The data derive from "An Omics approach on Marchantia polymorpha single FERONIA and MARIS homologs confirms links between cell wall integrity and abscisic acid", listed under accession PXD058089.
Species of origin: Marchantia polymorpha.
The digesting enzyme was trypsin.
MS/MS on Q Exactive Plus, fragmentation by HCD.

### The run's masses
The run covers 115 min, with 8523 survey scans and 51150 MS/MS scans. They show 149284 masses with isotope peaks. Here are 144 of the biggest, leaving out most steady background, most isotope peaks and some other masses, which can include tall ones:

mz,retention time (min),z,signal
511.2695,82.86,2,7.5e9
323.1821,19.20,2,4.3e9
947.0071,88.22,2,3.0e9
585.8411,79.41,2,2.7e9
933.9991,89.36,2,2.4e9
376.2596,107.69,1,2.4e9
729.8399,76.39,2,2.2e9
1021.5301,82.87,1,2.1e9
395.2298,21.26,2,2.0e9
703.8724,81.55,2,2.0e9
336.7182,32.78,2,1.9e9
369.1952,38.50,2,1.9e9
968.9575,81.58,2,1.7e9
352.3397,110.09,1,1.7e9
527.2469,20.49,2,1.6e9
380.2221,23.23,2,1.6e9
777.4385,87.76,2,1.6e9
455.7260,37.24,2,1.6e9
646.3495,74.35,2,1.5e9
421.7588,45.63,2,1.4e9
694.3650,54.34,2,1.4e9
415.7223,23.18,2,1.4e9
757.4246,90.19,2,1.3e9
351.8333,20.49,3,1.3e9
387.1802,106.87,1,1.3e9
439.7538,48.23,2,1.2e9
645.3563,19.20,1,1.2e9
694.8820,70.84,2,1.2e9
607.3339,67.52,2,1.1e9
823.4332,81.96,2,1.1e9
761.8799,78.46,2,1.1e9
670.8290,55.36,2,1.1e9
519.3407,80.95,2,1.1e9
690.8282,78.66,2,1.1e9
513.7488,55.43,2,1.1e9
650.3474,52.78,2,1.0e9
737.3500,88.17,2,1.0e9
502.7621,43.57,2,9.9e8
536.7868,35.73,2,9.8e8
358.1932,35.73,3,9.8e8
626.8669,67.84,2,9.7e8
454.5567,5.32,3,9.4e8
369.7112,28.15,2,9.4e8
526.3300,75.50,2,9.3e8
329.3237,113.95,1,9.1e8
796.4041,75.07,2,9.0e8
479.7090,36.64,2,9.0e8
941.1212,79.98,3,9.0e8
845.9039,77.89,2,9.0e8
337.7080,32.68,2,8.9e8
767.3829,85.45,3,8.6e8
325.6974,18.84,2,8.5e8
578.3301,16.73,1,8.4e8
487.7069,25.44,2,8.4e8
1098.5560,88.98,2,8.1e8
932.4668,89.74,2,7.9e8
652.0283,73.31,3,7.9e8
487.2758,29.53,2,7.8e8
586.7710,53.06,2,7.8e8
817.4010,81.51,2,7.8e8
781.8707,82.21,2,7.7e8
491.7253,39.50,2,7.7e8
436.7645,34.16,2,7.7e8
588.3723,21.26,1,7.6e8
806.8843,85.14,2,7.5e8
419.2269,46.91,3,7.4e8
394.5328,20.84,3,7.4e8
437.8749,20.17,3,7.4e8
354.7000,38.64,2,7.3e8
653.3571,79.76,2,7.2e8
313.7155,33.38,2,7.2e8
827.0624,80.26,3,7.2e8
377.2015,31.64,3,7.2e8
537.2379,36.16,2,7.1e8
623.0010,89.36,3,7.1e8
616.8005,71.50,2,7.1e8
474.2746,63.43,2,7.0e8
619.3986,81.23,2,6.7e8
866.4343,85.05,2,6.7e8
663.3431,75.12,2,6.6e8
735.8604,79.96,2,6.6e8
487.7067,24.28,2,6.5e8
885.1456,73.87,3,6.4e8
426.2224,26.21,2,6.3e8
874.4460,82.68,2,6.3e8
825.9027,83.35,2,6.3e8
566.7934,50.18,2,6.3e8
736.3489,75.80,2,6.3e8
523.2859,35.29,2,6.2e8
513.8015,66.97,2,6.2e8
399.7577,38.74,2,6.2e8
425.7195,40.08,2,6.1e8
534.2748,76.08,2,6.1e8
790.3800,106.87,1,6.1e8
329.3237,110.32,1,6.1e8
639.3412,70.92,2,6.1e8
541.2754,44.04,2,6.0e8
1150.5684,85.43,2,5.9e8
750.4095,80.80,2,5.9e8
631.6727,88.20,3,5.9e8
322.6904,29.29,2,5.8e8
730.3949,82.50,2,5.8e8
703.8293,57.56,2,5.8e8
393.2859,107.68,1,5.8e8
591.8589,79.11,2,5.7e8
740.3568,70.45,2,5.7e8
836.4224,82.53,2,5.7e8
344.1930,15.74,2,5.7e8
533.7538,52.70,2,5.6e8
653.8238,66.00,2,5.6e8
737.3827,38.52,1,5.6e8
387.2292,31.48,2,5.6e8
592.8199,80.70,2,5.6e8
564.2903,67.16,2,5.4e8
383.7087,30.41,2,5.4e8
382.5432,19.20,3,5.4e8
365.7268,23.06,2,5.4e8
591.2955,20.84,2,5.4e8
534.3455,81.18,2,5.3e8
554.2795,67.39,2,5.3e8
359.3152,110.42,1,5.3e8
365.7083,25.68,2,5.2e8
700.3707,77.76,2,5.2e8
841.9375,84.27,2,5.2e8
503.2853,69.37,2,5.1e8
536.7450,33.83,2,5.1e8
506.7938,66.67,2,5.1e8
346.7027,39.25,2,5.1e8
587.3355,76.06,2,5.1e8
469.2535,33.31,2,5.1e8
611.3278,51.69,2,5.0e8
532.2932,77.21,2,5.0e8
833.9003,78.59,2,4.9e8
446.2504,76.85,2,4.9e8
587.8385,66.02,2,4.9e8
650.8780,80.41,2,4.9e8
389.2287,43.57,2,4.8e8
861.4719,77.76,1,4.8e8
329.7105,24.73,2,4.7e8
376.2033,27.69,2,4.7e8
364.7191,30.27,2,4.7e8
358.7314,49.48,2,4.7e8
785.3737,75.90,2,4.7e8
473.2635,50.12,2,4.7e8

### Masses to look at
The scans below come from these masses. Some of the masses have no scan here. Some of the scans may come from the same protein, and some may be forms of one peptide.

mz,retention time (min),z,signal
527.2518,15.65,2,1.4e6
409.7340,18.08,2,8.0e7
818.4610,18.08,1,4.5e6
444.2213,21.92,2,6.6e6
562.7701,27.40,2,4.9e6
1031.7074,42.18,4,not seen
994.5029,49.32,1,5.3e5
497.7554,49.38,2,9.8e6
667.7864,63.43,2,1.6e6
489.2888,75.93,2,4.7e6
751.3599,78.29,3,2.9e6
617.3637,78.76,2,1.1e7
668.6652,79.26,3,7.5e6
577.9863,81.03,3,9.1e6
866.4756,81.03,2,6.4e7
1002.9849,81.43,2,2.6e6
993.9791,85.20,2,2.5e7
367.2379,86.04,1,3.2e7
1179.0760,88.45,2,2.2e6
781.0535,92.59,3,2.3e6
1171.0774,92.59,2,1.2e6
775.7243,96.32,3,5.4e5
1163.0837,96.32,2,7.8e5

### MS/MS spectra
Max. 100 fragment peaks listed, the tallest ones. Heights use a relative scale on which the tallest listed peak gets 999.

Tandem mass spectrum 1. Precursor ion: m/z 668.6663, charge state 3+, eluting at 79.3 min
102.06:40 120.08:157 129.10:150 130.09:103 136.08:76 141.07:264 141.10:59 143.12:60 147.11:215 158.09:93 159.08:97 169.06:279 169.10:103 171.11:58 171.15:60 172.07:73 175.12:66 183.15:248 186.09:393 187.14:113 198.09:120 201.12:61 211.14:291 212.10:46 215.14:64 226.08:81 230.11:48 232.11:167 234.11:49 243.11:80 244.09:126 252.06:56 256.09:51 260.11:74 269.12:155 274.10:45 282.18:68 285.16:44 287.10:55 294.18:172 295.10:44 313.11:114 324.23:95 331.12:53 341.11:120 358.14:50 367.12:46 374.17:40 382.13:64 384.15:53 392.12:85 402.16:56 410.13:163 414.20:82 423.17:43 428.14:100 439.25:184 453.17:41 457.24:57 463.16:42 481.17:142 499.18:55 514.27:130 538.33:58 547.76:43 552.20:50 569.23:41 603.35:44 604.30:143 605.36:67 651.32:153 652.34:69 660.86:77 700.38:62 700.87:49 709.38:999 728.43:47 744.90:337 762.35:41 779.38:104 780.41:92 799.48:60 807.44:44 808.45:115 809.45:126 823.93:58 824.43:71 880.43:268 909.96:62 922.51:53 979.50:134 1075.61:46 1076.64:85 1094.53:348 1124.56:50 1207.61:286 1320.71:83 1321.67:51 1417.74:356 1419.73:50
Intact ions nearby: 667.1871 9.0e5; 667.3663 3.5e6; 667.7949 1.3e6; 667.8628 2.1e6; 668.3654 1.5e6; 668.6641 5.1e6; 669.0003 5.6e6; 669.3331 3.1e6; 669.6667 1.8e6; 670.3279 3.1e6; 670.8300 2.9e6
Interpreted peaks:
m/z 147.11: y1
m/z 294.18: y2
m/z 457.24: y3
m/z 514.27: y4
m/z 651.32: y5
m/z 779.38: y6
m/z 880.43: y7
m/z 979.50: y8
m/z 1094.53: y9
m/z 547.76: y9++
m/z 1207.61: y10
m/z 1417.74: y12
m/z 709.38: y12++
m/z 744.90: y13++
m/z 780.41: y14++
m/z 823.93: y15++
m/z 909.96: y17++
m/z 186.09: b2
m/z 243.11: b3
m/z 358.14: b4
m/z 1124.56: b12
m/z 129.10: y1-H2O
m/z 130.09: y1-NH3
m/z 762.35: y6-NH3
m/z 652.34: y11-NH3++
m/z 700.38: y12-H2O++
m/z 700.87: y12-NH3++
m/z 169.06: b2-NH3
m/z 226.08: b3-NH3
m/z 341.11: b4-NH3
m/z 428.14: b5-NH3
m/z 499.18: b6-NH3
m/z 569.23: b7-H2O
m/z 158.09: a2
m/z 141.07: int(SA-H2O)
m/z 141.10: int(AP-CO)
m/z 159.08: int(SA)
m/z 169.10: int(AP)
m/z 172.07: int(NG)
m/z 183.15: int(PL-CO)
m/z 201.12: int(VT)
m/z 211.14: int(PL)
m/z 212.10: int(TQ-H2O)
m/z 230.11: int(TQ)
m/z 256.09: int(DSA-H2O)
m/z 274.10: int(DSA)
m/z 282.18: int(APL)
m/z 287.10: int(NGD)
m/z 324.23: int(PLL)
m/z 331.12: int(GDSA)
m/z 439.25: int(PLLD)
m/z 538.33: int(PLLDV)
m/z 120.08: imm. F
m/z 136.08: imm. Y
m/z 824.43: y15++ iso1
Assignment: ANGDSAAPLLDVTQHGYFK, probability 0.99
Probably co-isolated: VANEIGFPVM(+15.99)IK (2+), giving b2 171.11, b3 285.16, b4 414.20, y5 603.35, y7 807.44

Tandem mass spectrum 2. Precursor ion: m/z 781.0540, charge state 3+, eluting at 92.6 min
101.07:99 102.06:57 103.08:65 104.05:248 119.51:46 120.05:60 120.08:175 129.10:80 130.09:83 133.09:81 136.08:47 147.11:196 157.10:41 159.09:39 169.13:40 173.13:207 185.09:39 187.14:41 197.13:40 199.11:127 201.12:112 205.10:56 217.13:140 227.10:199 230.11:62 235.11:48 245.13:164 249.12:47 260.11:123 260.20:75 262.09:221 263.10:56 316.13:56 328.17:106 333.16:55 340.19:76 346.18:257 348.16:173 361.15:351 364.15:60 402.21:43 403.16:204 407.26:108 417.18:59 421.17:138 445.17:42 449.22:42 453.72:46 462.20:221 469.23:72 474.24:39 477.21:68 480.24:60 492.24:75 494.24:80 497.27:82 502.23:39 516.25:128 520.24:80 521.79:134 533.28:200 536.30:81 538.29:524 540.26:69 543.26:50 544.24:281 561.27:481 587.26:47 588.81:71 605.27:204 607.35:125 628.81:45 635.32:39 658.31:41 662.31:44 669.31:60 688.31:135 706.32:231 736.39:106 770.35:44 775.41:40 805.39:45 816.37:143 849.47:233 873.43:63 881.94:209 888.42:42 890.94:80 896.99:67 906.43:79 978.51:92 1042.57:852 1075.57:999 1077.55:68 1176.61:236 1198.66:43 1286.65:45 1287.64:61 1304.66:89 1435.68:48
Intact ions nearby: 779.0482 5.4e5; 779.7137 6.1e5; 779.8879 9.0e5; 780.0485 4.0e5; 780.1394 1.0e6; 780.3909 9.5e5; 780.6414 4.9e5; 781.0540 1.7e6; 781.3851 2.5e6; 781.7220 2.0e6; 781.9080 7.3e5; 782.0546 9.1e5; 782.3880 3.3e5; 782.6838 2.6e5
Interpreted peaks:
m/z 147.11: y1
m/z 260.20: y2
m/z 407.26: y3
m/z 536.30: y4
m/z 607.35: y5
m/z 736.39: y6
m/z 849.47: y7
m/z 978.51: y8
m/z 1075.57: y9
m/z 538.29: y9++
m/z 1176.61: y10
m/z 588.81: y10++
m/z 1304.66: y11
m/z 890.94: y15++
m/z 201.12: b2
m/z 348.16: b3
m/z 462.20: b4
m/z 561.27: b5
m/z 805.39: b7
m/z 906.43: b8
m/z 129.10: y1-H2O
m/z 130.09: y1-NH3
m/z 1286.65: y11-H2O
m/z 1287.64: y11-NH3
m/z 881.94: y15-H2O++
m/z 445.17: b4-NH3
m/z 497.27: b5-CH4SO
m/z 543.26: b5-H2O
m/z 544.24: b5-NH3
m/z 888.42: b8-H2O
m/z 173.13: a2
m/z 533.28: a5
m/z 169.13: int(VP-CO)
m/z 197.13: int(VP)
m/z 199.11: int(TP)
m/z 217.13: int(PF-CO)
m/z 227.10: int(PE)
m/z 230.11: int(QT)
m/z 245.13: int(PF)
m/z 249.12: int(FT)
m/z 260.11: int(MQ)
m/z 262.09: int(M(+15.99)N)
m/z 328.17: int(PFT-H2O)
m/z 340.19: int(PEL)
m/z 346.18: int(PFT)
m/z 361.15: int(M(+15.99)NV)
m/z 469.23: int(PELE)
m/z 474.24: int(LM(+15.99)NV)
m/z 477.21: int(PFTM)
m/z 540.26: int(PELEA)
m/z 605.27: int(PFTMQ)
m/z 669.31: int(PELEAE)
m/z 706.32: int(PFTMQT)
m/z 101.07: imm. Q
m/z 102.06: imm. E
m/z 104.05: imm. M
m/z 120.08: imm. F
Assignment: SLM(+15.99)NVPFTMQTPELEAEFIK, probability 0.99

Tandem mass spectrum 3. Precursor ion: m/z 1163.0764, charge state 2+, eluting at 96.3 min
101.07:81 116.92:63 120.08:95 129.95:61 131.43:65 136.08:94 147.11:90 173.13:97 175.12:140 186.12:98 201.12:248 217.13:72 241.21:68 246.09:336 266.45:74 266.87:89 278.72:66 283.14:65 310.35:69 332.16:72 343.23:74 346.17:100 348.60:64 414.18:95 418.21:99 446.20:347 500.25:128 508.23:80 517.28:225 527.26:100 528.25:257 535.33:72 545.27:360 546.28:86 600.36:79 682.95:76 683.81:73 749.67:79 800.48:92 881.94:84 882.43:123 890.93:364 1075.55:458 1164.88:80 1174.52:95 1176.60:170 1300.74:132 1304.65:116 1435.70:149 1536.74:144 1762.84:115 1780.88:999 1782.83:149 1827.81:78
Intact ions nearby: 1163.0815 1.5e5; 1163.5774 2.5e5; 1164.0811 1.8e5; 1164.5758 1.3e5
Compared with scan 2, this peptide measures about 16.00 Da lighter. Shared peaks include that scan's b2, y1, y9, y10, y11 and y15++. Moved by the same mass: scan 2's b3 to 332.16, b4 to 446.20, b5 to 545.27.
Interpreted peaks:
m/z 147.11: y1
m/z 1075.55: y9
m/z 1176.60: y10
m/z 1304.65: y11
m/z 1435.70: y12
m/z 1536.74: y13
m/z 1780.88: y15
m/z 890.93: y15++
m/z 201.12: b2
m/z 332.16: b3
m/z 446.20: b4
m/z 545.27: b5
m/z 1762.84: y15-H2O
m/z 881.94: y15-H2O++
m/z 882.43: y15-NH3++
m/z 527.26: b5-H2O
m/z 528.25: b5-NH3
m/z 173.13: a2
m/z 418.21: a4
m/z 517.28: a5
m/z 246.09: int(MN)
m/z 346.17: int(PFT)
m/z 101.07: imm. Q
m/z 120.08: imm. F
Assignment: SLMNVPFTMQTPELEAEFIK, probability 0.99

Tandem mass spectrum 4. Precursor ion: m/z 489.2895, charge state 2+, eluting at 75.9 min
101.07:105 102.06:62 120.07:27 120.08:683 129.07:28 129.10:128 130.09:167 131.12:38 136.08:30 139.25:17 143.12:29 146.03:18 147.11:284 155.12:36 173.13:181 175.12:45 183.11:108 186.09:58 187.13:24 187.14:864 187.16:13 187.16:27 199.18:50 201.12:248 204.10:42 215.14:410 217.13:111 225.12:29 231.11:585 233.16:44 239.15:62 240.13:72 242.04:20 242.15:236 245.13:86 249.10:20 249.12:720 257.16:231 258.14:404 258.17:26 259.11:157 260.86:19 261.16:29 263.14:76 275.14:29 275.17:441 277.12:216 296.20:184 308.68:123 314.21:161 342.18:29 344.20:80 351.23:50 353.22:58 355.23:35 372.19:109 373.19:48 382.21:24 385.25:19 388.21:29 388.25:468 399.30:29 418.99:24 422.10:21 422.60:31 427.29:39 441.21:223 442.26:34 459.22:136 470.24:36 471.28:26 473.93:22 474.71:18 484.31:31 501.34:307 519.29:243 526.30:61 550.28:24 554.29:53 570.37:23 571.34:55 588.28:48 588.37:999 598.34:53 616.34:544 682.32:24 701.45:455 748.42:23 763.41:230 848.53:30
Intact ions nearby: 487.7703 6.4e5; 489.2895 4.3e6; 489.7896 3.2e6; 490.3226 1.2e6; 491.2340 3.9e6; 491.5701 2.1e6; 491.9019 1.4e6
Interpreted peaks:
m/z 147.11: y1
m/z 275.17: y2
m/z 388.25: y3
m/z 501.34: y4
m/z 588.37: y5
m/z 701.45: y6
m/z 351.23: y6++
m/z 848.53: y7
m/z 277.12: b2
m/z 129.10: y1-H2O
m/z 130.09: y1-NH3
m/z 257.16: y2-H2O
m/z 258.14: y2-NH3
m/z 484.31: y4-NH3
m/z 570.37: y5-H2O
m/z 571.34: y5-NH3
m/z 259.11: b2-H2O
m/z 372.19: b3-H2O
m/z 459.22: b4-H2O
m/z 102.06: a1
m/z 249.12: a2
m/z 173.13: int(LS-CO)
m/z 183.11: int(LS-H2O)
m/z 201.12: int(LS)
m/z 233.16: int(FL-CO)
m/z 242.15: int(IQ)
m/z 261.16: int(FL)
m/z 296.20: int(LSI-H2O)
m/z 314.21: int(LSI)
m/z 355.23: int(IIQ)
m/z 427.29: int(LSII)
m/z 442.26: int(SIIQ)
m/z 101.07: imm. Q
m/z 120.08: imm. F
Assignment: EFLSIIQK, probability 0.99

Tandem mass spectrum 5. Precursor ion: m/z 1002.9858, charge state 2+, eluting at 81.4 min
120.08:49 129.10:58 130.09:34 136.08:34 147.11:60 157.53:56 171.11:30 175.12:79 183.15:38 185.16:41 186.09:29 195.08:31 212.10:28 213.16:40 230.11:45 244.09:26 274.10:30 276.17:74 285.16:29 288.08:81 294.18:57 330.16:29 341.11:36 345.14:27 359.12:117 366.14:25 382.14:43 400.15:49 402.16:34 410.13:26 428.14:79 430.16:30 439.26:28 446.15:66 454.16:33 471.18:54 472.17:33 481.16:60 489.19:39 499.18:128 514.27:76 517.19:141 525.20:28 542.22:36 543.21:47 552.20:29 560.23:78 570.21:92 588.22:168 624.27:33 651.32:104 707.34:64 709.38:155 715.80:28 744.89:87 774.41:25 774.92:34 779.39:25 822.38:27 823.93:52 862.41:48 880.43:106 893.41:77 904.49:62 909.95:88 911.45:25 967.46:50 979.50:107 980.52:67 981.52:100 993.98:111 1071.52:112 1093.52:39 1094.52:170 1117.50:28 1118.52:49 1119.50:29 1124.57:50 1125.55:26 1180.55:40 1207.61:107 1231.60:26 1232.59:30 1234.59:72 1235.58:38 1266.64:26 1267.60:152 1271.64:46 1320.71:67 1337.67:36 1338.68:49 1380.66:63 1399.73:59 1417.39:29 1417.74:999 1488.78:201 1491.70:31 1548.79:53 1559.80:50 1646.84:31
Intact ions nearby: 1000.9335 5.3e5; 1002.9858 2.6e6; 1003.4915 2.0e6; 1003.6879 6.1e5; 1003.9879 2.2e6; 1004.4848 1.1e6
Compared with scan 1, the neutral mass is about 0.98 Da heavier. The peaks in common include that scan's y8, y9, y10, y12, y12++, y13++, y15++ and y17++. Shifted by that mass: that scan's b3 to 244.09, b4 to 359.12, b12 to 1125.55.
Interpreted peaks:
m/z 147.11: y1
m/z 294.18: y2
m/z 514.27: y4
m/z 651.32: y5
m/z 779.39: y6
m/z 880.43: y7
m/z 979.50: y8
m/z 1094.52: y9
m/z 1207.61: y10
m/z 1320.71: y11
m/z 1417.74: y12
m/z 709.38: y12++
m/z 1488.78: y13
m/z 744.89: y13++
m/z 1559.80: y14
m/z 1646.84: y15
m/z 823.93: y15++
m/z 909.95: y17++
m/z 967.46: y18++
m/z 244.09: b3
m/z 359.12: b4
m/z 446.15: b5
m/z 517.19: b6
m/z 588.22: b7
m/z 911.45: b10
m/z 1125.55: b12
m/z 1491.70: b15
m/z 129.10: y1-H2O
m/z 130.09: y1-NH3
m/z 862.41: y7-H2O
m/z 1399.73: y12-H2O
m/z 341.11: b4-H2O
m/z 428.14: b5-H2O
m/z 499.18: b6-H2O
m/z 570.21: b7-H2O
m/z 489.19: a6
m/z 560.23: a7
m/z 993.98: p-H2O++
m/z 212.10: int(TQ-H2O)
m/z 230.11: int(TQ)
m/z 274.10: int(DSA)
m/z 288.08: int(N(+0.98)GD)
m/z 345.14: int(DSAA)
m/z 439.26: int(PLLD)
m/z 120.08: imm. F
m/z 136.08: imm. Y
Assignment: AN(+0.98)GDSAAPLLDVTQHGYFK, probability 0.98

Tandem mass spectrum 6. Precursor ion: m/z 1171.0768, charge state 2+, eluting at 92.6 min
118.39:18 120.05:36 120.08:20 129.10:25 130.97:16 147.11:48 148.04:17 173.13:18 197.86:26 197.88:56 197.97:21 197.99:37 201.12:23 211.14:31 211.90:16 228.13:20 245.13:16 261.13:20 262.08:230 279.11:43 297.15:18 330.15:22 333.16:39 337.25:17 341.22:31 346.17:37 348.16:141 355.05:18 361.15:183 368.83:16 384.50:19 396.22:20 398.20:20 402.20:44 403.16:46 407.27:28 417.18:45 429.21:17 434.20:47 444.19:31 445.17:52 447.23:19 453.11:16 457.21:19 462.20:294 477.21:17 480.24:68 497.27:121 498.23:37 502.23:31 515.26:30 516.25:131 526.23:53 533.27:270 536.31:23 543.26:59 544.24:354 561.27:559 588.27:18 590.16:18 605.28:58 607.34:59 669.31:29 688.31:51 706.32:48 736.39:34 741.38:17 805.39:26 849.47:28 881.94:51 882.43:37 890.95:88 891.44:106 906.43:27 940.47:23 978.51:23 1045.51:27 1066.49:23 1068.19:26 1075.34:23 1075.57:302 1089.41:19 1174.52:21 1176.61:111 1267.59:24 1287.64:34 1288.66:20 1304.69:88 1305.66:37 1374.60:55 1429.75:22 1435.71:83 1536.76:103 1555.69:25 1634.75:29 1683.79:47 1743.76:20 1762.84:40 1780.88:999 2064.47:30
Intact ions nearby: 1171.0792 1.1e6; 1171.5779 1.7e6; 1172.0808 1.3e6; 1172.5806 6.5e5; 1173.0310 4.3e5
The same neutral mass as scan 2, at another charge and at about the same time. The peaks in common include scan 2's y5, y6, y7, y8, y9, y10, y11 and y15++.
Interpreted peaks:
m/z 147.11: y1
m/z 407.27: y3
m/z 536.31: y4
m/z 607.34: y5
m/z 736.39: y6
m/z 849.47: y7
m/z 978.51: y8
m/z 1075.57: y9
m/z 1176.61: y10
m/z 1304.69: y11
m/z 1435.71: y12
m/z 1536.76: y13
m/z 1780.88: y15
m/z 890.95: y15++
m/z 940.47: y16++
m/z 201.12: b2
m/z 348.16: b3
m/z 462.20: b4
m/z 561.27: b5
m/z 805.39: b7
m/z 906.43: b8
m/z 129.10: y1-H2O
m/z 1287.64: y11-NH3
m/z 881.94: y15-H2O++
m/z 882.43: y15-NH3++
m/z 330.15: b3-H2O
m/z 398.20: b4-CH4SO
m/z 444.19: b4-H2O
m/z 445.17: b4-NH3
m/z 497.27: b5-CH4SO
m/z 543.26: b5-H2O
m/z 544.24: b5-NH3
m/z 173.13: a2
m/z 434.20: a4
m/z 533.27: a5
m/z 245.13: int(PF)
m/z 261.13: int(LM(+15.99))
m/z 262.08: int(M(+15.99)N)
m/z 346.17: int(PFT)
m/z 361.15: int(M(+15.99)NV)
m/z 605.28: int(PFTMQ)
m/z 669.31: int(PELEAE)
m/z 706.32: int(PFTMQT)
m/z 120.08: imm. F
Assignment: SLM(+15.99)NVPFTMQTPELEAEFIK, probability 0.99

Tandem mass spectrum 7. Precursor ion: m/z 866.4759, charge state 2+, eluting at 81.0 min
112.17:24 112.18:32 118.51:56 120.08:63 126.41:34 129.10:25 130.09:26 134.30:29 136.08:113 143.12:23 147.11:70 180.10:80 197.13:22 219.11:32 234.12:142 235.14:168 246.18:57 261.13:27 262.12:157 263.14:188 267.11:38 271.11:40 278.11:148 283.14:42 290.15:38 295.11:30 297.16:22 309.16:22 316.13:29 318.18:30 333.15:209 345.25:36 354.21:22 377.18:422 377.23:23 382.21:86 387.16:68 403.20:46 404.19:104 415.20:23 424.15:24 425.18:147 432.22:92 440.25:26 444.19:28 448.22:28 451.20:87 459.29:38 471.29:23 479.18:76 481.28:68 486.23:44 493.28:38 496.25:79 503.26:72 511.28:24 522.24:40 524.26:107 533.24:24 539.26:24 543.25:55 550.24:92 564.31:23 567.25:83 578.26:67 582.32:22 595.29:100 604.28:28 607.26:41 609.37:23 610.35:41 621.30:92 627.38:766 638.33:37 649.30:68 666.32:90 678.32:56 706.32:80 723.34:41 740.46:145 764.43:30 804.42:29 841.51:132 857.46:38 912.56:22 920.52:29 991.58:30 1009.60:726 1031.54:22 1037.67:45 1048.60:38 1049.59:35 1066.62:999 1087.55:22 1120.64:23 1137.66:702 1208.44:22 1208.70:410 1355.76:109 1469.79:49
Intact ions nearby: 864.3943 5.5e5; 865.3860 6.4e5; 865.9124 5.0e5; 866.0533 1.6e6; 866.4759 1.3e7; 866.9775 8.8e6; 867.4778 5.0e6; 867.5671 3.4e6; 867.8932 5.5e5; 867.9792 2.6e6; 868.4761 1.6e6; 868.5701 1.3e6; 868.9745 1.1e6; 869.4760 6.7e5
Interpreted peaks:
m/z 147.11: y1
m/z 246.18: y2
m/z 345.25: y3
m/z 459.29: y4
m/z 627.38: y6
m/z 740.46: y7
m/z 841.51: y8
m/z 912.56: y9
m/z 1009.60: y10
m/z 1066.62: y11
m/z 1137.66: y12
m/z 1208.70: y13
m/z 1355.76: y14
m/z 263.14: b2
m/z 377.18: b3
m/z 524.26: b4
m/z 595.29: b5
m/z 666.32: b6
m/z 723.34: b7
m/z 129.10: y1-H2O
m/z 130.09: y1-NH3
m/z 610.35: y6-NH3
m/z 1048.60: y11-H2O
m/z 1049.59: y11-NH3
m/z 1120.64: y12-NH3
m/z 578.26: b5-NH3
m/z 649.30: b6-NH3
m/z 706.32: b7-NH3
m/z 1087.55: b11-H2O
m/z 235.14: a2
m/z 496.25: a4
m/z 638.33: a6
m/z 857.46: p-H2O++
m/z 219.11: int(FA)
m/z 234.12: int(NF-CO)
m/z 262.12: int(NF)
m/z 278.11: int(YN)
m/z 283.14: int(PAN)
m/z 290.15: int(FAA)
m/z 297.16: int(AAGP)
m/z 333.15: int(NFA)
m/z 382.21: int(PANV)
m/z 404.19: int(NFAA)
m/z 425.18: int(YNF)
m/z 481.28: int(PANVV)
m/z 120.08: imm. F
m/z 136.08: imm. Y
Assignment: VYNFAAGPATLPANVVK, probability 0.99

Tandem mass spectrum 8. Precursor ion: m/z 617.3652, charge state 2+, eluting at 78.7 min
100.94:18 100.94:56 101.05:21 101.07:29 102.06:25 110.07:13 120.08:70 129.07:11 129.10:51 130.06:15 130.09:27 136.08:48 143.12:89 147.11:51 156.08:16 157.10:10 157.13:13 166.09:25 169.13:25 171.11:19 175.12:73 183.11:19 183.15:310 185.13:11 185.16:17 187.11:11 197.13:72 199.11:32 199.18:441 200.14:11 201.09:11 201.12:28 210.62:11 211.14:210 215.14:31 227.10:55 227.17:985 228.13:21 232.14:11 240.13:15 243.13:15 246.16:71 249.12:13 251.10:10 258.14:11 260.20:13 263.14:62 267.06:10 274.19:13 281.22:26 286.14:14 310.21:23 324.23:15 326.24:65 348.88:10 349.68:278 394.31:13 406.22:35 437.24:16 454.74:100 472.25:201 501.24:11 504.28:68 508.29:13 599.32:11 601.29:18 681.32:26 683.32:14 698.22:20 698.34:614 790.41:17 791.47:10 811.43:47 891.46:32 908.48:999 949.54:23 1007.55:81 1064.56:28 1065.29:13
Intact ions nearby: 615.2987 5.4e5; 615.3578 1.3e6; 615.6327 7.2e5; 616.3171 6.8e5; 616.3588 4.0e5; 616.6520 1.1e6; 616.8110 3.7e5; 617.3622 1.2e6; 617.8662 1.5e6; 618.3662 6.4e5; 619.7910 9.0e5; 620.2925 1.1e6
Interpreted peaks:
m/z 175.12: y1
m/z 246.16: y2
m/z 472.25: y4
m/z 601.29: y5
m/z 698.34: y6
m/z 349.68: y6++
m/z 811.43: y7
m/z 406.22: y7++
m/z 908.48: y8
m/z 454.74: y8++
m/z 1007.55: y9
m/z 504.28: y9++
m/z 227.17: b2
m/z 326.24: b3
m/z 681.32: y6-NH3
m/z 891.46: y8-NH3
m/z 199.18: a2
m/z 169.13: int(VP-CO)
m/z 183.15: int(PL-CO)
m/z 197.13: int(VP)
m/z 199.11: int(PE-CO)
m/z 201.09: int(EA)
m/z 211.14: int(PL)
m/z 227.10: int(PE)
m/z 310.21: int(LVP)
m/z 437.24: int(PLPE)
m/z 102.06: imm. E
Assignment: ILVPLPEPEAR, probability 0.99

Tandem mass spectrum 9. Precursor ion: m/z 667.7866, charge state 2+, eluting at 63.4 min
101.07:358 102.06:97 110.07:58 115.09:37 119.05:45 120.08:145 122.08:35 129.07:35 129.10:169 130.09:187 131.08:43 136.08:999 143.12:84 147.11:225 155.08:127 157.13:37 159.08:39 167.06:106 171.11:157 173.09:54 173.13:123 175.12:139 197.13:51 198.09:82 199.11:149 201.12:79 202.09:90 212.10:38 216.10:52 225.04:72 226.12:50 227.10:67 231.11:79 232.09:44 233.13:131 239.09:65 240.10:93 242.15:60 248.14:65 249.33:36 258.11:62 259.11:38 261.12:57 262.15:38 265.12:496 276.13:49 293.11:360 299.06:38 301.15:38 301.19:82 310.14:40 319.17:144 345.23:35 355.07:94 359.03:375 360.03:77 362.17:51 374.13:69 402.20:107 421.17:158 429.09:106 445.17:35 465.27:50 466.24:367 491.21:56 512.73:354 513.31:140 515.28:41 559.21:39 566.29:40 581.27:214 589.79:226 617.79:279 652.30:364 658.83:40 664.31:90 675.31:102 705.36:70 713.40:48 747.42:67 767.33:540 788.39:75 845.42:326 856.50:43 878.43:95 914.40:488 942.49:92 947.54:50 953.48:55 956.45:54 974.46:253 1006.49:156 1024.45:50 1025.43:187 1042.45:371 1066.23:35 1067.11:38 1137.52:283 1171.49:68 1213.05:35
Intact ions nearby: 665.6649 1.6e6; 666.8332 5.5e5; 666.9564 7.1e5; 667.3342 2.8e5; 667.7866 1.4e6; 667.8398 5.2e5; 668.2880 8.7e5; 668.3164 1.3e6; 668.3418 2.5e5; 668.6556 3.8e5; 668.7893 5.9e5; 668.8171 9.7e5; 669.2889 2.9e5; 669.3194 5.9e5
Interpreted peaks:
m/z 175.12: y1
m/z 262.15: y2
m/z 319.17: y3
m/z 466.24: y4
m/z 581.27: y5
m/z 652.30: y6
m/z 767.33: y7
m/z 914.40: y8
m/z 1042.45: y9
m/z 1171.49: y10
m/z 293.11: b2
m/z 421.17: b3
m/z 1024.45: y9-H2O
m/z 1025.43: y9-NH3
m/z 512.73: y9-H2O++
m/z 265.12: a2
m/z 240.10: int(EQ-H2O)
m/z 248.14: int(QF-CO)
m/z 258.11: int(EQ)
m/z 276.13: int(QF)
m/z 101.07: imm. Q
m/z 102.06: imm. E
m/z 120.08: imm. F
m/z 136.08: imm. Y
Assignment: YEQFDADFGSR, probability 0.99
Probably co-isolated: ASGIGATLGM(+15.99)DGLR (2+), giving b2 159.08, b3 216.10, y3 345.23, y6 664.31, y10 1006.49

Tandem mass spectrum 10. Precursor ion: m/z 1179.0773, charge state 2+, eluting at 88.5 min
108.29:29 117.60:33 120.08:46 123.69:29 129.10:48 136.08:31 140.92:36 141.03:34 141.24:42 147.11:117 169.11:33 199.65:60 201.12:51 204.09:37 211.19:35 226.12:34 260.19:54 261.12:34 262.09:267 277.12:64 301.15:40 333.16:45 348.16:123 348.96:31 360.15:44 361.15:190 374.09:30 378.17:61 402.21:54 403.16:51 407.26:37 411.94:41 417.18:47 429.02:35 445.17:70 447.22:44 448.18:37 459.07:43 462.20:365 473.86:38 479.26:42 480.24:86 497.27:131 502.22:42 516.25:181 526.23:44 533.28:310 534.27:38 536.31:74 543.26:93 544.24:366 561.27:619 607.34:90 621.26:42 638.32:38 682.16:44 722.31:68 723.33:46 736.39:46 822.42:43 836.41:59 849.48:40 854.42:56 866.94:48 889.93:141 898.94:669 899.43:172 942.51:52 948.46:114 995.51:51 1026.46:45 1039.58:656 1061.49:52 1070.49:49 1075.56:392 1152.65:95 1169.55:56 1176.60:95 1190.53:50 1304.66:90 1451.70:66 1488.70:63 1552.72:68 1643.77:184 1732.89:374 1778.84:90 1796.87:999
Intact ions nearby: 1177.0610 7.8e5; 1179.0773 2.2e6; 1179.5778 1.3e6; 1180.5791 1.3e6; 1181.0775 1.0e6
Relative to scan 2, this peptide measures about 16.00 Da heavier. The peaks in common include that scan's y3, y4, y5, y6, y7, y9, y10 and y11. Moved by the same mass, divided by the ion's charge: that scan's y15++ to 898.94.
Interpreted peaks:
m/z 147.11: y1
m/z 260.19: y2
m/z 407.26: y3
m/z 536.31: y4
m/z 607.34: y5
m/z 736.39: y6
m/z 849.48: y7
m/z 1075.56: y9
m/z 1176.60: y10
m/z 1304.66: y11
m/z 1451.70: y12
m/z 1796.87: y15
m/z 898.94: y15++
m/z 948.46: y16++
m/z 201.12: b2
m/z 348.16: b3
m/z 462.20: b4
m/z 561.27: b5
m/z 129.10: y1-H2O
m/z 1732.89: y15-CH4SO
m/z 1778.84: y15-H2O
m/z 866.94: y15-CH4SO++
m/z 889.93: y15-H2O++
m/z 1070.49: y18-NH3++
m/z 445.17: b4-NH3
m/z 497.27: b5-CH4SO
m/z 543.26: b5-H2O
m/z 544.24: b5-NH3
m/z 533.28: a5
m/z 261.12: int(LM(+15.99))
m/z 262.09: int(M(+15.99)N)
m/z 277.12: int(EF)
m/z 361.15: int(M(+15.99)NV)
m/z 120.08: imm. F
Assignment: SLM(+15.99)NVPFTM(+15.99)QTPELEAEFIK, probability 0.99

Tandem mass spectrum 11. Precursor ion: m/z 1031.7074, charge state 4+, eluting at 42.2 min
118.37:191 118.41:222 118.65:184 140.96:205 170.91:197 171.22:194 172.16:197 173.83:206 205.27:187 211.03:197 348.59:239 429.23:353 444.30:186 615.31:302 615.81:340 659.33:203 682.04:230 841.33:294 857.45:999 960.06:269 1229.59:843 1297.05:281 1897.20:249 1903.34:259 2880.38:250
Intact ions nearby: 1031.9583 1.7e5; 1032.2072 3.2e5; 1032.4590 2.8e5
Interpreted peaks:
m/z 857.45: y8
m/z 429.23: y8++
m/z 1229.59: y12
m/z 615.31: y12++
m/z 841.33: b8
m/z 615.81: y12++ iso1
Assignment: GSSHTENQPMTN(+0.98)GNGQHQQSDGVQASQSPSSTPENGVVSR via the M+1 peak, probability 0.25 / GSSHTENQPMTNGN(+0.98)GQHQQSDGVQASQSPSSTPENGVVSR via the M+1 peak, probability 0.25

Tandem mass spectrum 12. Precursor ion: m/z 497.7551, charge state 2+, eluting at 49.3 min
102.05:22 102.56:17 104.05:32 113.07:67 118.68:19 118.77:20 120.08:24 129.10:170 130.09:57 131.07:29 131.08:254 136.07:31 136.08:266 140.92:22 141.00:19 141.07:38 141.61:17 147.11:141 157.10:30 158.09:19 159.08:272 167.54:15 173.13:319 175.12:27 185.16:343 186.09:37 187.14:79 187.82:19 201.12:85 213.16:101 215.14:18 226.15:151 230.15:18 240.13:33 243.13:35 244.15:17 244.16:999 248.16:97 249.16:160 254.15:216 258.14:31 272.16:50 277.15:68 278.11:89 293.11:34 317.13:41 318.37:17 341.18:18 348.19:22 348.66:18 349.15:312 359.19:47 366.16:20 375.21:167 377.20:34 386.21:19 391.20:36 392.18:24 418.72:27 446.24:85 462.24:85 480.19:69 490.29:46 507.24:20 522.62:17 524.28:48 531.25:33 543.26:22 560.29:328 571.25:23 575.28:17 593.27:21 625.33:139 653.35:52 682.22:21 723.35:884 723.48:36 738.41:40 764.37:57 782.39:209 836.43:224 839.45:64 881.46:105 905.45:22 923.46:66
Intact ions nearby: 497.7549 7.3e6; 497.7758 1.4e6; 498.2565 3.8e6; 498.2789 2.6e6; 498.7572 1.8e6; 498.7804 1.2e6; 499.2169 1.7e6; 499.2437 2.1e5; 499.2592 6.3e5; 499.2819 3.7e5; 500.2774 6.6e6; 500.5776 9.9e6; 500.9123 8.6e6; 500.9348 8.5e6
Interpreted peaks:
m/z 147.11: y1
m/z 244.16: y2
m/z 375.21: y3
m/z 446.24: y4
m/z 560.29: y5
m/z 723.35: y6
m/z 836.43: y7
m/z 418.72: y7++
m/z 923.46: y8
m/z 462.24: y8++
m/z 159.08: b2
m/z 272.16: b3
m/z 129.10: y1-H2O
m/z 130.09: y1-NH3
m/z 226.15: y2-H2O
m/z 543.26: y5-NH3
m/z 905.45: y8-H2O
m/z 141.07: b2-H2O
m/z 254.15: b3-H2O
m/z 531.25: b5-H2O
m/z 131.08: a2
m/z 158.09: int(NA-CO)
m/z 173.13: int(SI-CO)
m/z 186.09: int(NA)
m/z 201.12: int(SI)
m/z 249.16: int(IY-CO)
m/z 277.15: int(IY)
m/z 278.11: int(YN)
m/z 317.13: int(NAM)
m/z 349.15: int(YNA)
m/z 391.20: int(IYN)
m/z 480.19: int(YNAM)
m/z 104.05: imm. M
m/z 136.08: imm. Y
Assignment: ASIYNAMPK, probability 0.99
Probably co-isolated: IVEYLETK (2+), giving b2 213.16, y2 248.16, y3 377.20, y4 490.29, y5 653.35, y6 782.39, y7 881.46

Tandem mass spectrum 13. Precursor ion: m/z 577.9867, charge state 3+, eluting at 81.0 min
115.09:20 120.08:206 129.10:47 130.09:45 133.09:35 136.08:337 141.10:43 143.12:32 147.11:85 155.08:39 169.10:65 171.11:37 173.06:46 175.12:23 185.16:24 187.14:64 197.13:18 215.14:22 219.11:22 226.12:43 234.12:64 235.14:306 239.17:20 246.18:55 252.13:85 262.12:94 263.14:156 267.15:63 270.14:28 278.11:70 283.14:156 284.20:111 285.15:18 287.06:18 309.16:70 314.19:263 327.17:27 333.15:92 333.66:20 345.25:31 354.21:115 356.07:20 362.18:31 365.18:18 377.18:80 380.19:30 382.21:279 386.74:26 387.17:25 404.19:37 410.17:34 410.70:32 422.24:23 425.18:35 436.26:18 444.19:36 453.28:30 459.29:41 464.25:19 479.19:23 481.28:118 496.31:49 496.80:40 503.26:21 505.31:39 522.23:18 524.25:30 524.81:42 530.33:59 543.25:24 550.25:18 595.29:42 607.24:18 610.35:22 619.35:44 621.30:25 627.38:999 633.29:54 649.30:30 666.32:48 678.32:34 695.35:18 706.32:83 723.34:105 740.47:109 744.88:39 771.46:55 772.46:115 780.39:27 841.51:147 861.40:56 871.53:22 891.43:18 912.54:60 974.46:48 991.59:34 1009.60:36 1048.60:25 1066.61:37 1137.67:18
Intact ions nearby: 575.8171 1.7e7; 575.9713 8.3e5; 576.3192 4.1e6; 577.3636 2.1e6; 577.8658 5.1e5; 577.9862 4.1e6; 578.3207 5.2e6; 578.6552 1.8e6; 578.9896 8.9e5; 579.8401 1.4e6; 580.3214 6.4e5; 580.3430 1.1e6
The same neutral mass as scan 7, in a different charge state and at about the same time. Shared peaks include that scan's y4, y6, y7, y8, y9, y10, y11 and y12.
Interpreted peaks:
m/z 147.11: y1
m/z 246.18: y2
m/z 345.25: y3
m/z 459.29: y4
m/z 530.33: y5
m/z 627.38: y6
m/z 314.19: y6++
m/z 740.47: y7
m/z 841.51: y8
m/z 912.54: y9
m/z 1009.60: y10
m/z 505.31: y10++
m/z 1066.61: y11
m/z 1137.67: y12
m/z 263.14: b2
m/z 377.18: b3
m/z 524.25: b4
m/z 595.29: b5
m/z 666.32: b6
m/z 723.34: b7
m/z 891.43: b9
m/z 129.10: y1-H2O
m/z 130.09: y1-NH3
m/z 610.35: y6-NH3
m/z 991.59: y10-H2O
m/z 1048.60: y11-H2O
m/z 524.81: y11-H2O++
m/z 649.30: b6-NH3
m/z 706.32: b7-NH3
m/z 974.46: b10-H2O
m/z 235.14: a2
m/z 695.35: a7
m/z 141.10: int(PA-CO)
m/z 155.08: int(GP)
m/z 169.10: int(PA)
m/z 187.14: int(TL-CO)
m/z 197.13: int(TL-H2O)
m/z 215.14: int(TL)
m/z 219.11: int(FA)
m/z 226.12: int(AGP)
m/z 234.12: int(NF-CO)
m/z 252.13: int(PAT-H2O)
m/z 262.12: int(NF)
m/z 270.14: int(PAT)
m/z 278.11: int(YN)
m/z 283.14: int(PAN)
m/z 285.15: int(ANV)
m/z 327.17: int(GPAT)
m/z 333.15: int(NFA)
m/z 382.21: int(PANV)
m/z 404.19: int(NFAA)
m/z 425.18: int(YNF)
m/z 481.28: int(PANVV)
m/z 120.08: imm. F
m/z 136.08: imm. Y
Assignment: VYNFAAGPATLPANVVK, probability 0.99

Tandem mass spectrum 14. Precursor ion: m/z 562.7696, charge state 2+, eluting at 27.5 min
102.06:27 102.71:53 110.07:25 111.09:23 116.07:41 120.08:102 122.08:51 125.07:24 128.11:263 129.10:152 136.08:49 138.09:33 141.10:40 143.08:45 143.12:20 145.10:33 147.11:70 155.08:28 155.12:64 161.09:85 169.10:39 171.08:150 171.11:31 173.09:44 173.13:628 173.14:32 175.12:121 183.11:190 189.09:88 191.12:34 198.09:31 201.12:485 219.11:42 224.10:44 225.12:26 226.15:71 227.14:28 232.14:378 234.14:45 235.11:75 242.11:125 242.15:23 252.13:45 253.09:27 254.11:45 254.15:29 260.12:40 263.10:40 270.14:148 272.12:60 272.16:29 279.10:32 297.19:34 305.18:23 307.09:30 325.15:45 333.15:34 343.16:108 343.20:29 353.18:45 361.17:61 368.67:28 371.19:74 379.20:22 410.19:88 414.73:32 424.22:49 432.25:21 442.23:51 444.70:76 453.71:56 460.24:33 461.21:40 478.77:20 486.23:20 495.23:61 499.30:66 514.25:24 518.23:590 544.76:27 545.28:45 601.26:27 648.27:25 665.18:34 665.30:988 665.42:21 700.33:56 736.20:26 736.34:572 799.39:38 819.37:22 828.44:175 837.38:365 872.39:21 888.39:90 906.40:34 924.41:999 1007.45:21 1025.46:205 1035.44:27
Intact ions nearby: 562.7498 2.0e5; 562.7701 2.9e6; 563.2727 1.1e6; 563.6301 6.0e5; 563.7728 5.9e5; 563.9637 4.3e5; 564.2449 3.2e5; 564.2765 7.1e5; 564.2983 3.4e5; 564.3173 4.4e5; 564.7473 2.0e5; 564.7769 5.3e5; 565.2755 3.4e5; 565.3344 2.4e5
Interpreted peaks:
m/z 175.12: y1
m/z 232.14: y2
m/z 461.21: y4
m/z 518.23: y5
m/z 665.30: y6
m/z 333.15: y6++
m/z 736.34: y7
m/z 368.67: y7++
m/z 837.38: y8
m/z 924.41: y9
m/z 1025.46: y10
m/z 201.12: b2
m/z 460.24: b5
m/z 648.27: y6-NH3
m/z 819.37: y8-H2O
m/z 410.19: y8-H2O++
m/z 906.40: y9-H2O
m/z 453.71: y9-H2O++
m/z 1007.45: y10-H2O
m/z 183.11: b2-H2O
m/z 270.14: b3-H2O
m/z 371.19: b4-H2O
m/z 442.23: b5-H2O
m/z 173.13: a2
m/z 145.10: int(TA-CO)
m/z 155.08: int(TA-H2O)
m/z 161.09: int(TS-CO)
m/z 171.08: int(TS-H2O)
m/z 173.09: int(TA)
m/z 189.09: int(TS)
m/z 191.12: int(AF-CO)
m/z 219.11: int(AF)
m/z 242.11: int(STA-H2O)
m/z 260.12: int(STA)
m/z 361.17: int(TSTA)
m/z 120.08: imm. F
Assignment: VTSTAFGNDGR, probability 0.99

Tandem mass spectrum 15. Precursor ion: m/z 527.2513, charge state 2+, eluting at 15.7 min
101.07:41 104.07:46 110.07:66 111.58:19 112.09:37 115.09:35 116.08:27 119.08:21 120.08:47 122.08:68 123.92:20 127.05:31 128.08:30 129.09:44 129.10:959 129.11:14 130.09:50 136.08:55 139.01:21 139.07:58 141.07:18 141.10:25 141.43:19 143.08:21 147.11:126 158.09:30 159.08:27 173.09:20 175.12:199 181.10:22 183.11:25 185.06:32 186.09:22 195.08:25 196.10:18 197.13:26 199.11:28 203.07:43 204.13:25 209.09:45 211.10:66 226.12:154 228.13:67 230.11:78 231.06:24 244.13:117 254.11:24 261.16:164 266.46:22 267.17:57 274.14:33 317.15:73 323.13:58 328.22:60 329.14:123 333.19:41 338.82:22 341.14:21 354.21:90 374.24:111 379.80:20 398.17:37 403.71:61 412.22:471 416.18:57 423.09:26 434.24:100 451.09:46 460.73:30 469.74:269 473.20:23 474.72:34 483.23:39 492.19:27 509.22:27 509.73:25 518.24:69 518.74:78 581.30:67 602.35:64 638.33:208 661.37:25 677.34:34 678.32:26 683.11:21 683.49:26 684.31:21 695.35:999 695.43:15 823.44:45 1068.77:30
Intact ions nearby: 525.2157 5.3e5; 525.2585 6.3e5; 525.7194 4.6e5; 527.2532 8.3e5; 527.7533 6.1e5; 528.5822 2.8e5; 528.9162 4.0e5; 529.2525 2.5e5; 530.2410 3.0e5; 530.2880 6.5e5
Interpreted peaks:
m/z 175.12: y1
m/z 333.19: y3
m/z 434.24: y4
m/z 581.30: y5
m/z 638.33: y6
m/z 695.35: y7
m/z 823.44: y8
m/z 412.22: y8++
m/z 469.74: y9++
m/z 231.06: b2
m/z 416.18: b4
m/z 473.20: b5
m/z 158.09: y1-NH3
m/z 677.34: y7-H2O
m/z 678.32: y7-NH3
m/z 403.71: y8-NH3++
m/z 460.73: y9-H2O++
m/z 341.14: b3-H2O
m/z 398.17: b4-H2O
m/z 203.07: a2
m/z 518.24: p-H2O++
m/z 518.74: p-NH3++
m/z 141.07: int(SA-H2O)
m/z 159.08: int(SA)
m/z 244.13: int(DK)
m/z 112.09: imm. R-NH3
m/z 120.08: imm. F
Assignment: DDKGGFTSAR, probability 0.99

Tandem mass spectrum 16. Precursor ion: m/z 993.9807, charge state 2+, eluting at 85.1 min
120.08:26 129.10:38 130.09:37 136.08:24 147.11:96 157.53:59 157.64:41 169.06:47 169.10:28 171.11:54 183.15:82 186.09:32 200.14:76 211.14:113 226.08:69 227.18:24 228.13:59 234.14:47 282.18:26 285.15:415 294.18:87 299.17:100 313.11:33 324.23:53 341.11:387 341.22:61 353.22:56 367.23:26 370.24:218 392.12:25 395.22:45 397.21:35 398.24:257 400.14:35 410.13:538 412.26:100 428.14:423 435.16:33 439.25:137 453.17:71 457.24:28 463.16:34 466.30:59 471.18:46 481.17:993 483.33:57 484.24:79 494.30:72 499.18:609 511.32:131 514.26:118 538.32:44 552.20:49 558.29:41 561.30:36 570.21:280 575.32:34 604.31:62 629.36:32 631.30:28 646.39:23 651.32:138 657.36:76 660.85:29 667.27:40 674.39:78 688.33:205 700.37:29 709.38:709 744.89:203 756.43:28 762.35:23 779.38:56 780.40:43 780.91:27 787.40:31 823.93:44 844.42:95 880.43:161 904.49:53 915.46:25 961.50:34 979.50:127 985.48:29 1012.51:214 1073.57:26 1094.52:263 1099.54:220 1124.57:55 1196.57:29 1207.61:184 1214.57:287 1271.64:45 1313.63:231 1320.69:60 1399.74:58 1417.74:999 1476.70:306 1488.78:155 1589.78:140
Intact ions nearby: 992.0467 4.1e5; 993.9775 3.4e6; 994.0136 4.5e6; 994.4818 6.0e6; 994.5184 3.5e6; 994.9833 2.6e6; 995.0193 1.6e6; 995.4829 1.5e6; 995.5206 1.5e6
Relative to scan 1, this peptide measures about 17.03 Da lighter. Shared peaks include that scan's y7, y8, y9, y10, y12, y12++, y13++ and y15++. Moved by the same mass: that scan's b2 to 169.06, b3 to 226.08, b4 to 341.11.
Interpreted peaks:
m/z 147.11: y1
m/z 294.18: y2
m/z 457.24: y3
m/z 514.26: y4
m/z 651.32: y5
m/z 779.38: y6
m/z 880.43: y7
m/z 979.50: y8
m/z 1094.52: y9
m/z 1207.61: y10
m/z 604.31: y10++
m/z 1320.69: y11
m/z 660.85: y11++
m/z 1417.74: y12
m/z 709.38: y12++
m/z 1488.78: y13
m/z 744.89: y13++
m/z 823.93: y15++
m/z 169.06: b2
m/z 226.08: b3
m/z 341.11: b4
m/z 428.14: b5
m/z 499.18: b6
m/z 570.21: b7
m/z 667.27: b8
m/z 129.10: y1-H2O
m/z 130.09: y1-NH3
m/z 1399.74: y12-H2O
m/z 700.37: y12-H2O++
m/z 410.13: b5-H2O
m/z 481.17: b6-H2O
m/z 552.20: b7-H2O
m/z 313.11: a4
m/z 400.14: a5
m/z 471.18: a6
m/z 169.10: int(AP)
m/z 183.15: int(PL-CO)
m/z 211.14: int(PL)
m/z 227.18: int(LL)
m/z 282.18: int(APL)
m/z 324.23: int(PLL)
m/z 353.22: int(AAPL)
m/z 439.25: int(PLLD)
m/z 538.32: int(PLLDV)
m/z 120.08: imm. F
m/z 136.08: imm. Y
Assignment: AN(-17.03)GDSAAPLLDVTQHGYFK, probability 0.70

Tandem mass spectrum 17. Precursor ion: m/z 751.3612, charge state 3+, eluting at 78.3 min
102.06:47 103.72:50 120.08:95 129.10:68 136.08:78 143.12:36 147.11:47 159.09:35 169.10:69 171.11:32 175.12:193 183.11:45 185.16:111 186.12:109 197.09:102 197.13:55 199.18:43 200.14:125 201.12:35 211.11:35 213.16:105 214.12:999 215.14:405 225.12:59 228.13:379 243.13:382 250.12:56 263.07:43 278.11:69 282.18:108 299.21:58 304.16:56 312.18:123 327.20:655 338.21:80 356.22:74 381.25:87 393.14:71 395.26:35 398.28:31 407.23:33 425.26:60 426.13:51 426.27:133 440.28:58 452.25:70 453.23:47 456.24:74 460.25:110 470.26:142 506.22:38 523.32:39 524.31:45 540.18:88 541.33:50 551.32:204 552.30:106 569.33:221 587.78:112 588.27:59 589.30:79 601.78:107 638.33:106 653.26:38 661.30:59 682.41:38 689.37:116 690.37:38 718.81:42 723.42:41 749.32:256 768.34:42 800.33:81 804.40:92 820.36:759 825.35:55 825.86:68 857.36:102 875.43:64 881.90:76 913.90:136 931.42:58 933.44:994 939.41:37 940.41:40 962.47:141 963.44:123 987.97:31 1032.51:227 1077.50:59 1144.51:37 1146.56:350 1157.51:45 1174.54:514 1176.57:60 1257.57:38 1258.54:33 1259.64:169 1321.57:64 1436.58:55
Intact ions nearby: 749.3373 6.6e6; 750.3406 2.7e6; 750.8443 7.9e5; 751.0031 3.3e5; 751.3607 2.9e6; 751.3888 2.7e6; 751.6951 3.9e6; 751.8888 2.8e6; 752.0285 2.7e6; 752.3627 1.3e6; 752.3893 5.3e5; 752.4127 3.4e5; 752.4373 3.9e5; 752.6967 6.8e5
Interpreted peaks:
m/z 175.12: y1
m/z 312.18: y2
m/z 425.26: y3
m/z 689.37: y5
m/z 804.40: y6
m/z 875.43: y7
m/z 962.47: y8
m/z 1077.50: y9
m/z 1174.54: y10
m/z 587.78: y10++
m/z 1321.57: y11
m/z 661.30: y11++
m/z 718.81: y12++
m/z 800.33: y13++
m/z 857.36: y14++
m/z 913.90: y15++
m/z 963.44: y16++
m/z 214.12: b2
m/z 327.20: b3
m/z 426.27: b4
m/z 1157.51: y10-NH3
m/z 768.34: y13-CH4SO++
m/z 881.90: y15-CH4SO++
m/z 197.09: b2-NH3
m/z 186.12: a2
m/z 299.21: a3
m/z 398.28: a4
m/z 393.14: int(NYD)
m/z 426.13: int(YDM(+15.99))
m/z 440.28: int(NIVI)
m/z 506.22: int(INYD)
m/z 540.18: int(NYDM(+15.99))
m/z 136.08: imm. Y
Assignment: VNIVINYDM(+15.99)PDSADTYLHR, probability 0.99

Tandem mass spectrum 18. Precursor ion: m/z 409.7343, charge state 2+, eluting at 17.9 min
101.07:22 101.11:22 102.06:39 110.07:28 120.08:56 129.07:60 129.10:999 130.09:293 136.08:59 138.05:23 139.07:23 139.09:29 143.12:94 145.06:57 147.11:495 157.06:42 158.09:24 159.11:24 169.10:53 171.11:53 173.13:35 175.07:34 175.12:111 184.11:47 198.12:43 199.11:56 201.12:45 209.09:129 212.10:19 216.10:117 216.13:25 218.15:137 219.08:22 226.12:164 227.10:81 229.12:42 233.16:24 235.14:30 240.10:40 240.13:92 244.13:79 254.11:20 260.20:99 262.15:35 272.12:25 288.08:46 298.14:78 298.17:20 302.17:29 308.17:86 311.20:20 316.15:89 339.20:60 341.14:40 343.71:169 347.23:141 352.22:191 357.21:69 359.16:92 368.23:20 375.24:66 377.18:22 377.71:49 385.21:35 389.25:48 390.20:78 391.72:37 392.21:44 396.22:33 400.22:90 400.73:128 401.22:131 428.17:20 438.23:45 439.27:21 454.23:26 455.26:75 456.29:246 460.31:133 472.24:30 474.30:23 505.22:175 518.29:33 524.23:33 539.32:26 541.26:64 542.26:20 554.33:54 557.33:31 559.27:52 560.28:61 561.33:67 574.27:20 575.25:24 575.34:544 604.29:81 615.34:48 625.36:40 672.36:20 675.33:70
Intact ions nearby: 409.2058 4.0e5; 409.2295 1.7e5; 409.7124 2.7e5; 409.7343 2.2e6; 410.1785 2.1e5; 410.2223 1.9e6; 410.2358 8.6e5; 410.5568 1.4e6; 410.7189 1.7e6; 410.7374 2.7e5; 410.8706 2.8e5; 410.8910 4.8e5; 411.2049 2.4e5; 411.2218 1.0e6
Interpreted peaks:
m/z 147.11: y1
m/z 260.20: y2
m/z 347.23: y3
m/z 460.31: y4
m/z 575.34: y5
m/z 352.22: y6++
m/z 244.13: b2
m/z 359.16: b3
m/z 472.24: b4
m/z 559.27: b5
m/z 672.36: b6
m/z 129.10: y1-H2O
m/z 130.09: y1-NH3
m/z 557.33: y5-H2O
m/z 343.71: y6-NH3++
m/z 226.12: b2-H2O
m/z 227.10: b2-NH3
m/z 341.14: b3-H2O
m/z 454.23: b4-H2O
m/z 541.26: b5-H2O
m/z 216.13: a2
m/z 400.73: p-H2O++
m/z 401.22: p-NH3++
m/z 298.14: int(DLS-H2O)
m/z 316.15: int(DLS)
m/z 357.21: int(KDL)
m/z 101.11: imm. K
Assignment: DKDLSLK, probability 0.99

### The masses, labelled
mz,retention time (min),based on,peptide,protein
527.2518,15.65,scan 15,DDKGGFTSAR,YbhB/YbcL family Raf kinase inhibitor-like protein (A0A176WJS0)
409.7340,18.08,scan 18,DKDLSLK,RNA helicase (A0A176WIH9)
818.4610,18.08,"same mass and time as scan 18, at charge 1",DKDLSLK,RNA helicase (A0A176WIH9)
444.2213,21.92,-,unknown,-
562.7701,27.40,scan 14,VTSTAFGNDGR,YbhB/YbcL family Raf kinase inhibitor-like protein (A0A176WJS0)
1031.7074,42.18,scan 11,GSSHTENQPMTN(+0.98)GNGQHQQSDGVQASQSPSSTPENGVVSR via the M+1 peak (only a guess),"AAA+ ATPase domain-containing protein (A0AAF6AXX9), if the peptide is right"
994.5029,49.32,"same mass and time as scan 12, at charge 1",ASIYNAMPK,phosphoserine transaminase (A0A176VZU4)
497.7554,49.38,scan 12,ASIYNAMPK,phosphoserine transaminase (A0A176VZU4)
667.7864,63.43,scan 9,YEQFDADFGSR,AAA+ ATPase domain-containing protein (A0AAF6AXX9)
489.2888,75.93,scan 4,EFLSIIQK,phosphoserine transaminase (A0A176VZU4)
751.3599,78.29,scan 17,VNIVINYDM(+15.99)PDSADTYLHR,RNA helicase (A0A176WIH9)
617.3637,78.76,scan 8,ILVPLPEPEAR,AAA+ ATPase domain-containing protein (A0AAF6AXX9)
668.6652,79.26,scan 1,ANGDSAAPLLDVTQHGYFK,phosphoserine transaminase (A0A176VZU4)
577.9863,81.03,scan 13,VYNFAAGPATLPANVVK,phosphoserine transaminase (A0A176VZU4)
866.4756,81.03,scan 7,VYNFAAGPATLPANVVK,phosphoserine transaminase (A0A176VZU4)
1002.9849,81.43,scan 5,AN(+0.98)GDSAAPLLDVTQHGYFK,phosphoserine transaminase (A0A176VZU4)
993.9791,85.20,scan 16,AN(-17.03)GDSAAPLLDVTQHGYFK (uncertain),"phosphoserine transaminase (A0A176VZU4), if the peptide is right"
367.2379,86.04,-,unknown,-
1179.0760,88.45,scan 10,SLM(+15.99)NVPFTM(+15.99)QTPELEAEFIK,phosphoserine transaminase (A0A176VZU4)
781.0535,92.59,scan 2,SLM(+15.99)NVPFTMQTPELEAEFIK,phosphoserine transaminase (A0A176VZU4)
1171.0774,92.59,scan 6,SLM(+15.99)NVPFTMQTPELEAEFIK,phosphoserine transaminase (A0A176VZU4)
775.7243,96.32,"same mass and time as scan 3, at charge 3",SLMNVPFTMQTPELEAEFIK,phosphoserine transaminase (A0A176VZU4)
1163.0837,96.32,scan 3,SLMNVPFTMQTPELEAEFIK,phosphoserine transaminase (A0A176VZU4)

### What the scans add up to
- Scans 1, 2, 3, 4, 5, 6, 7, 10, 12 and 13: 5 peptides of phosphoserine transaminase (AXG93_4368s2020, A0A176VZU4). These scans cover residues 90-108, 334-350, 375-382, 625-644 and 665-673 of its 692 residues. Scan 16 may belong here too.
- Scans 8 and 9: 2 peptides of AAA+ ATPase domain-containing protein (Mp_3g06170, A0AAF6AXX9). These scans cover residues 312-322 and 416-426 of its 428 residues. Scan 11 may belong here too.
- Scans 14 and 15: 2 peptides of YbhB/YbcL family Raf kinase inhibitor-like protein (AXG93_2852s1160, A0A176WJS0). These scans cover residues 7-17 and 169-178 of its 191 residues.
- Scans 17 and 18: 2 peptides of RNA helicase (AXG93_1913s1220, A0A176WIH9). These scans cover residues 185-191 and 359-377 of its 429 residues.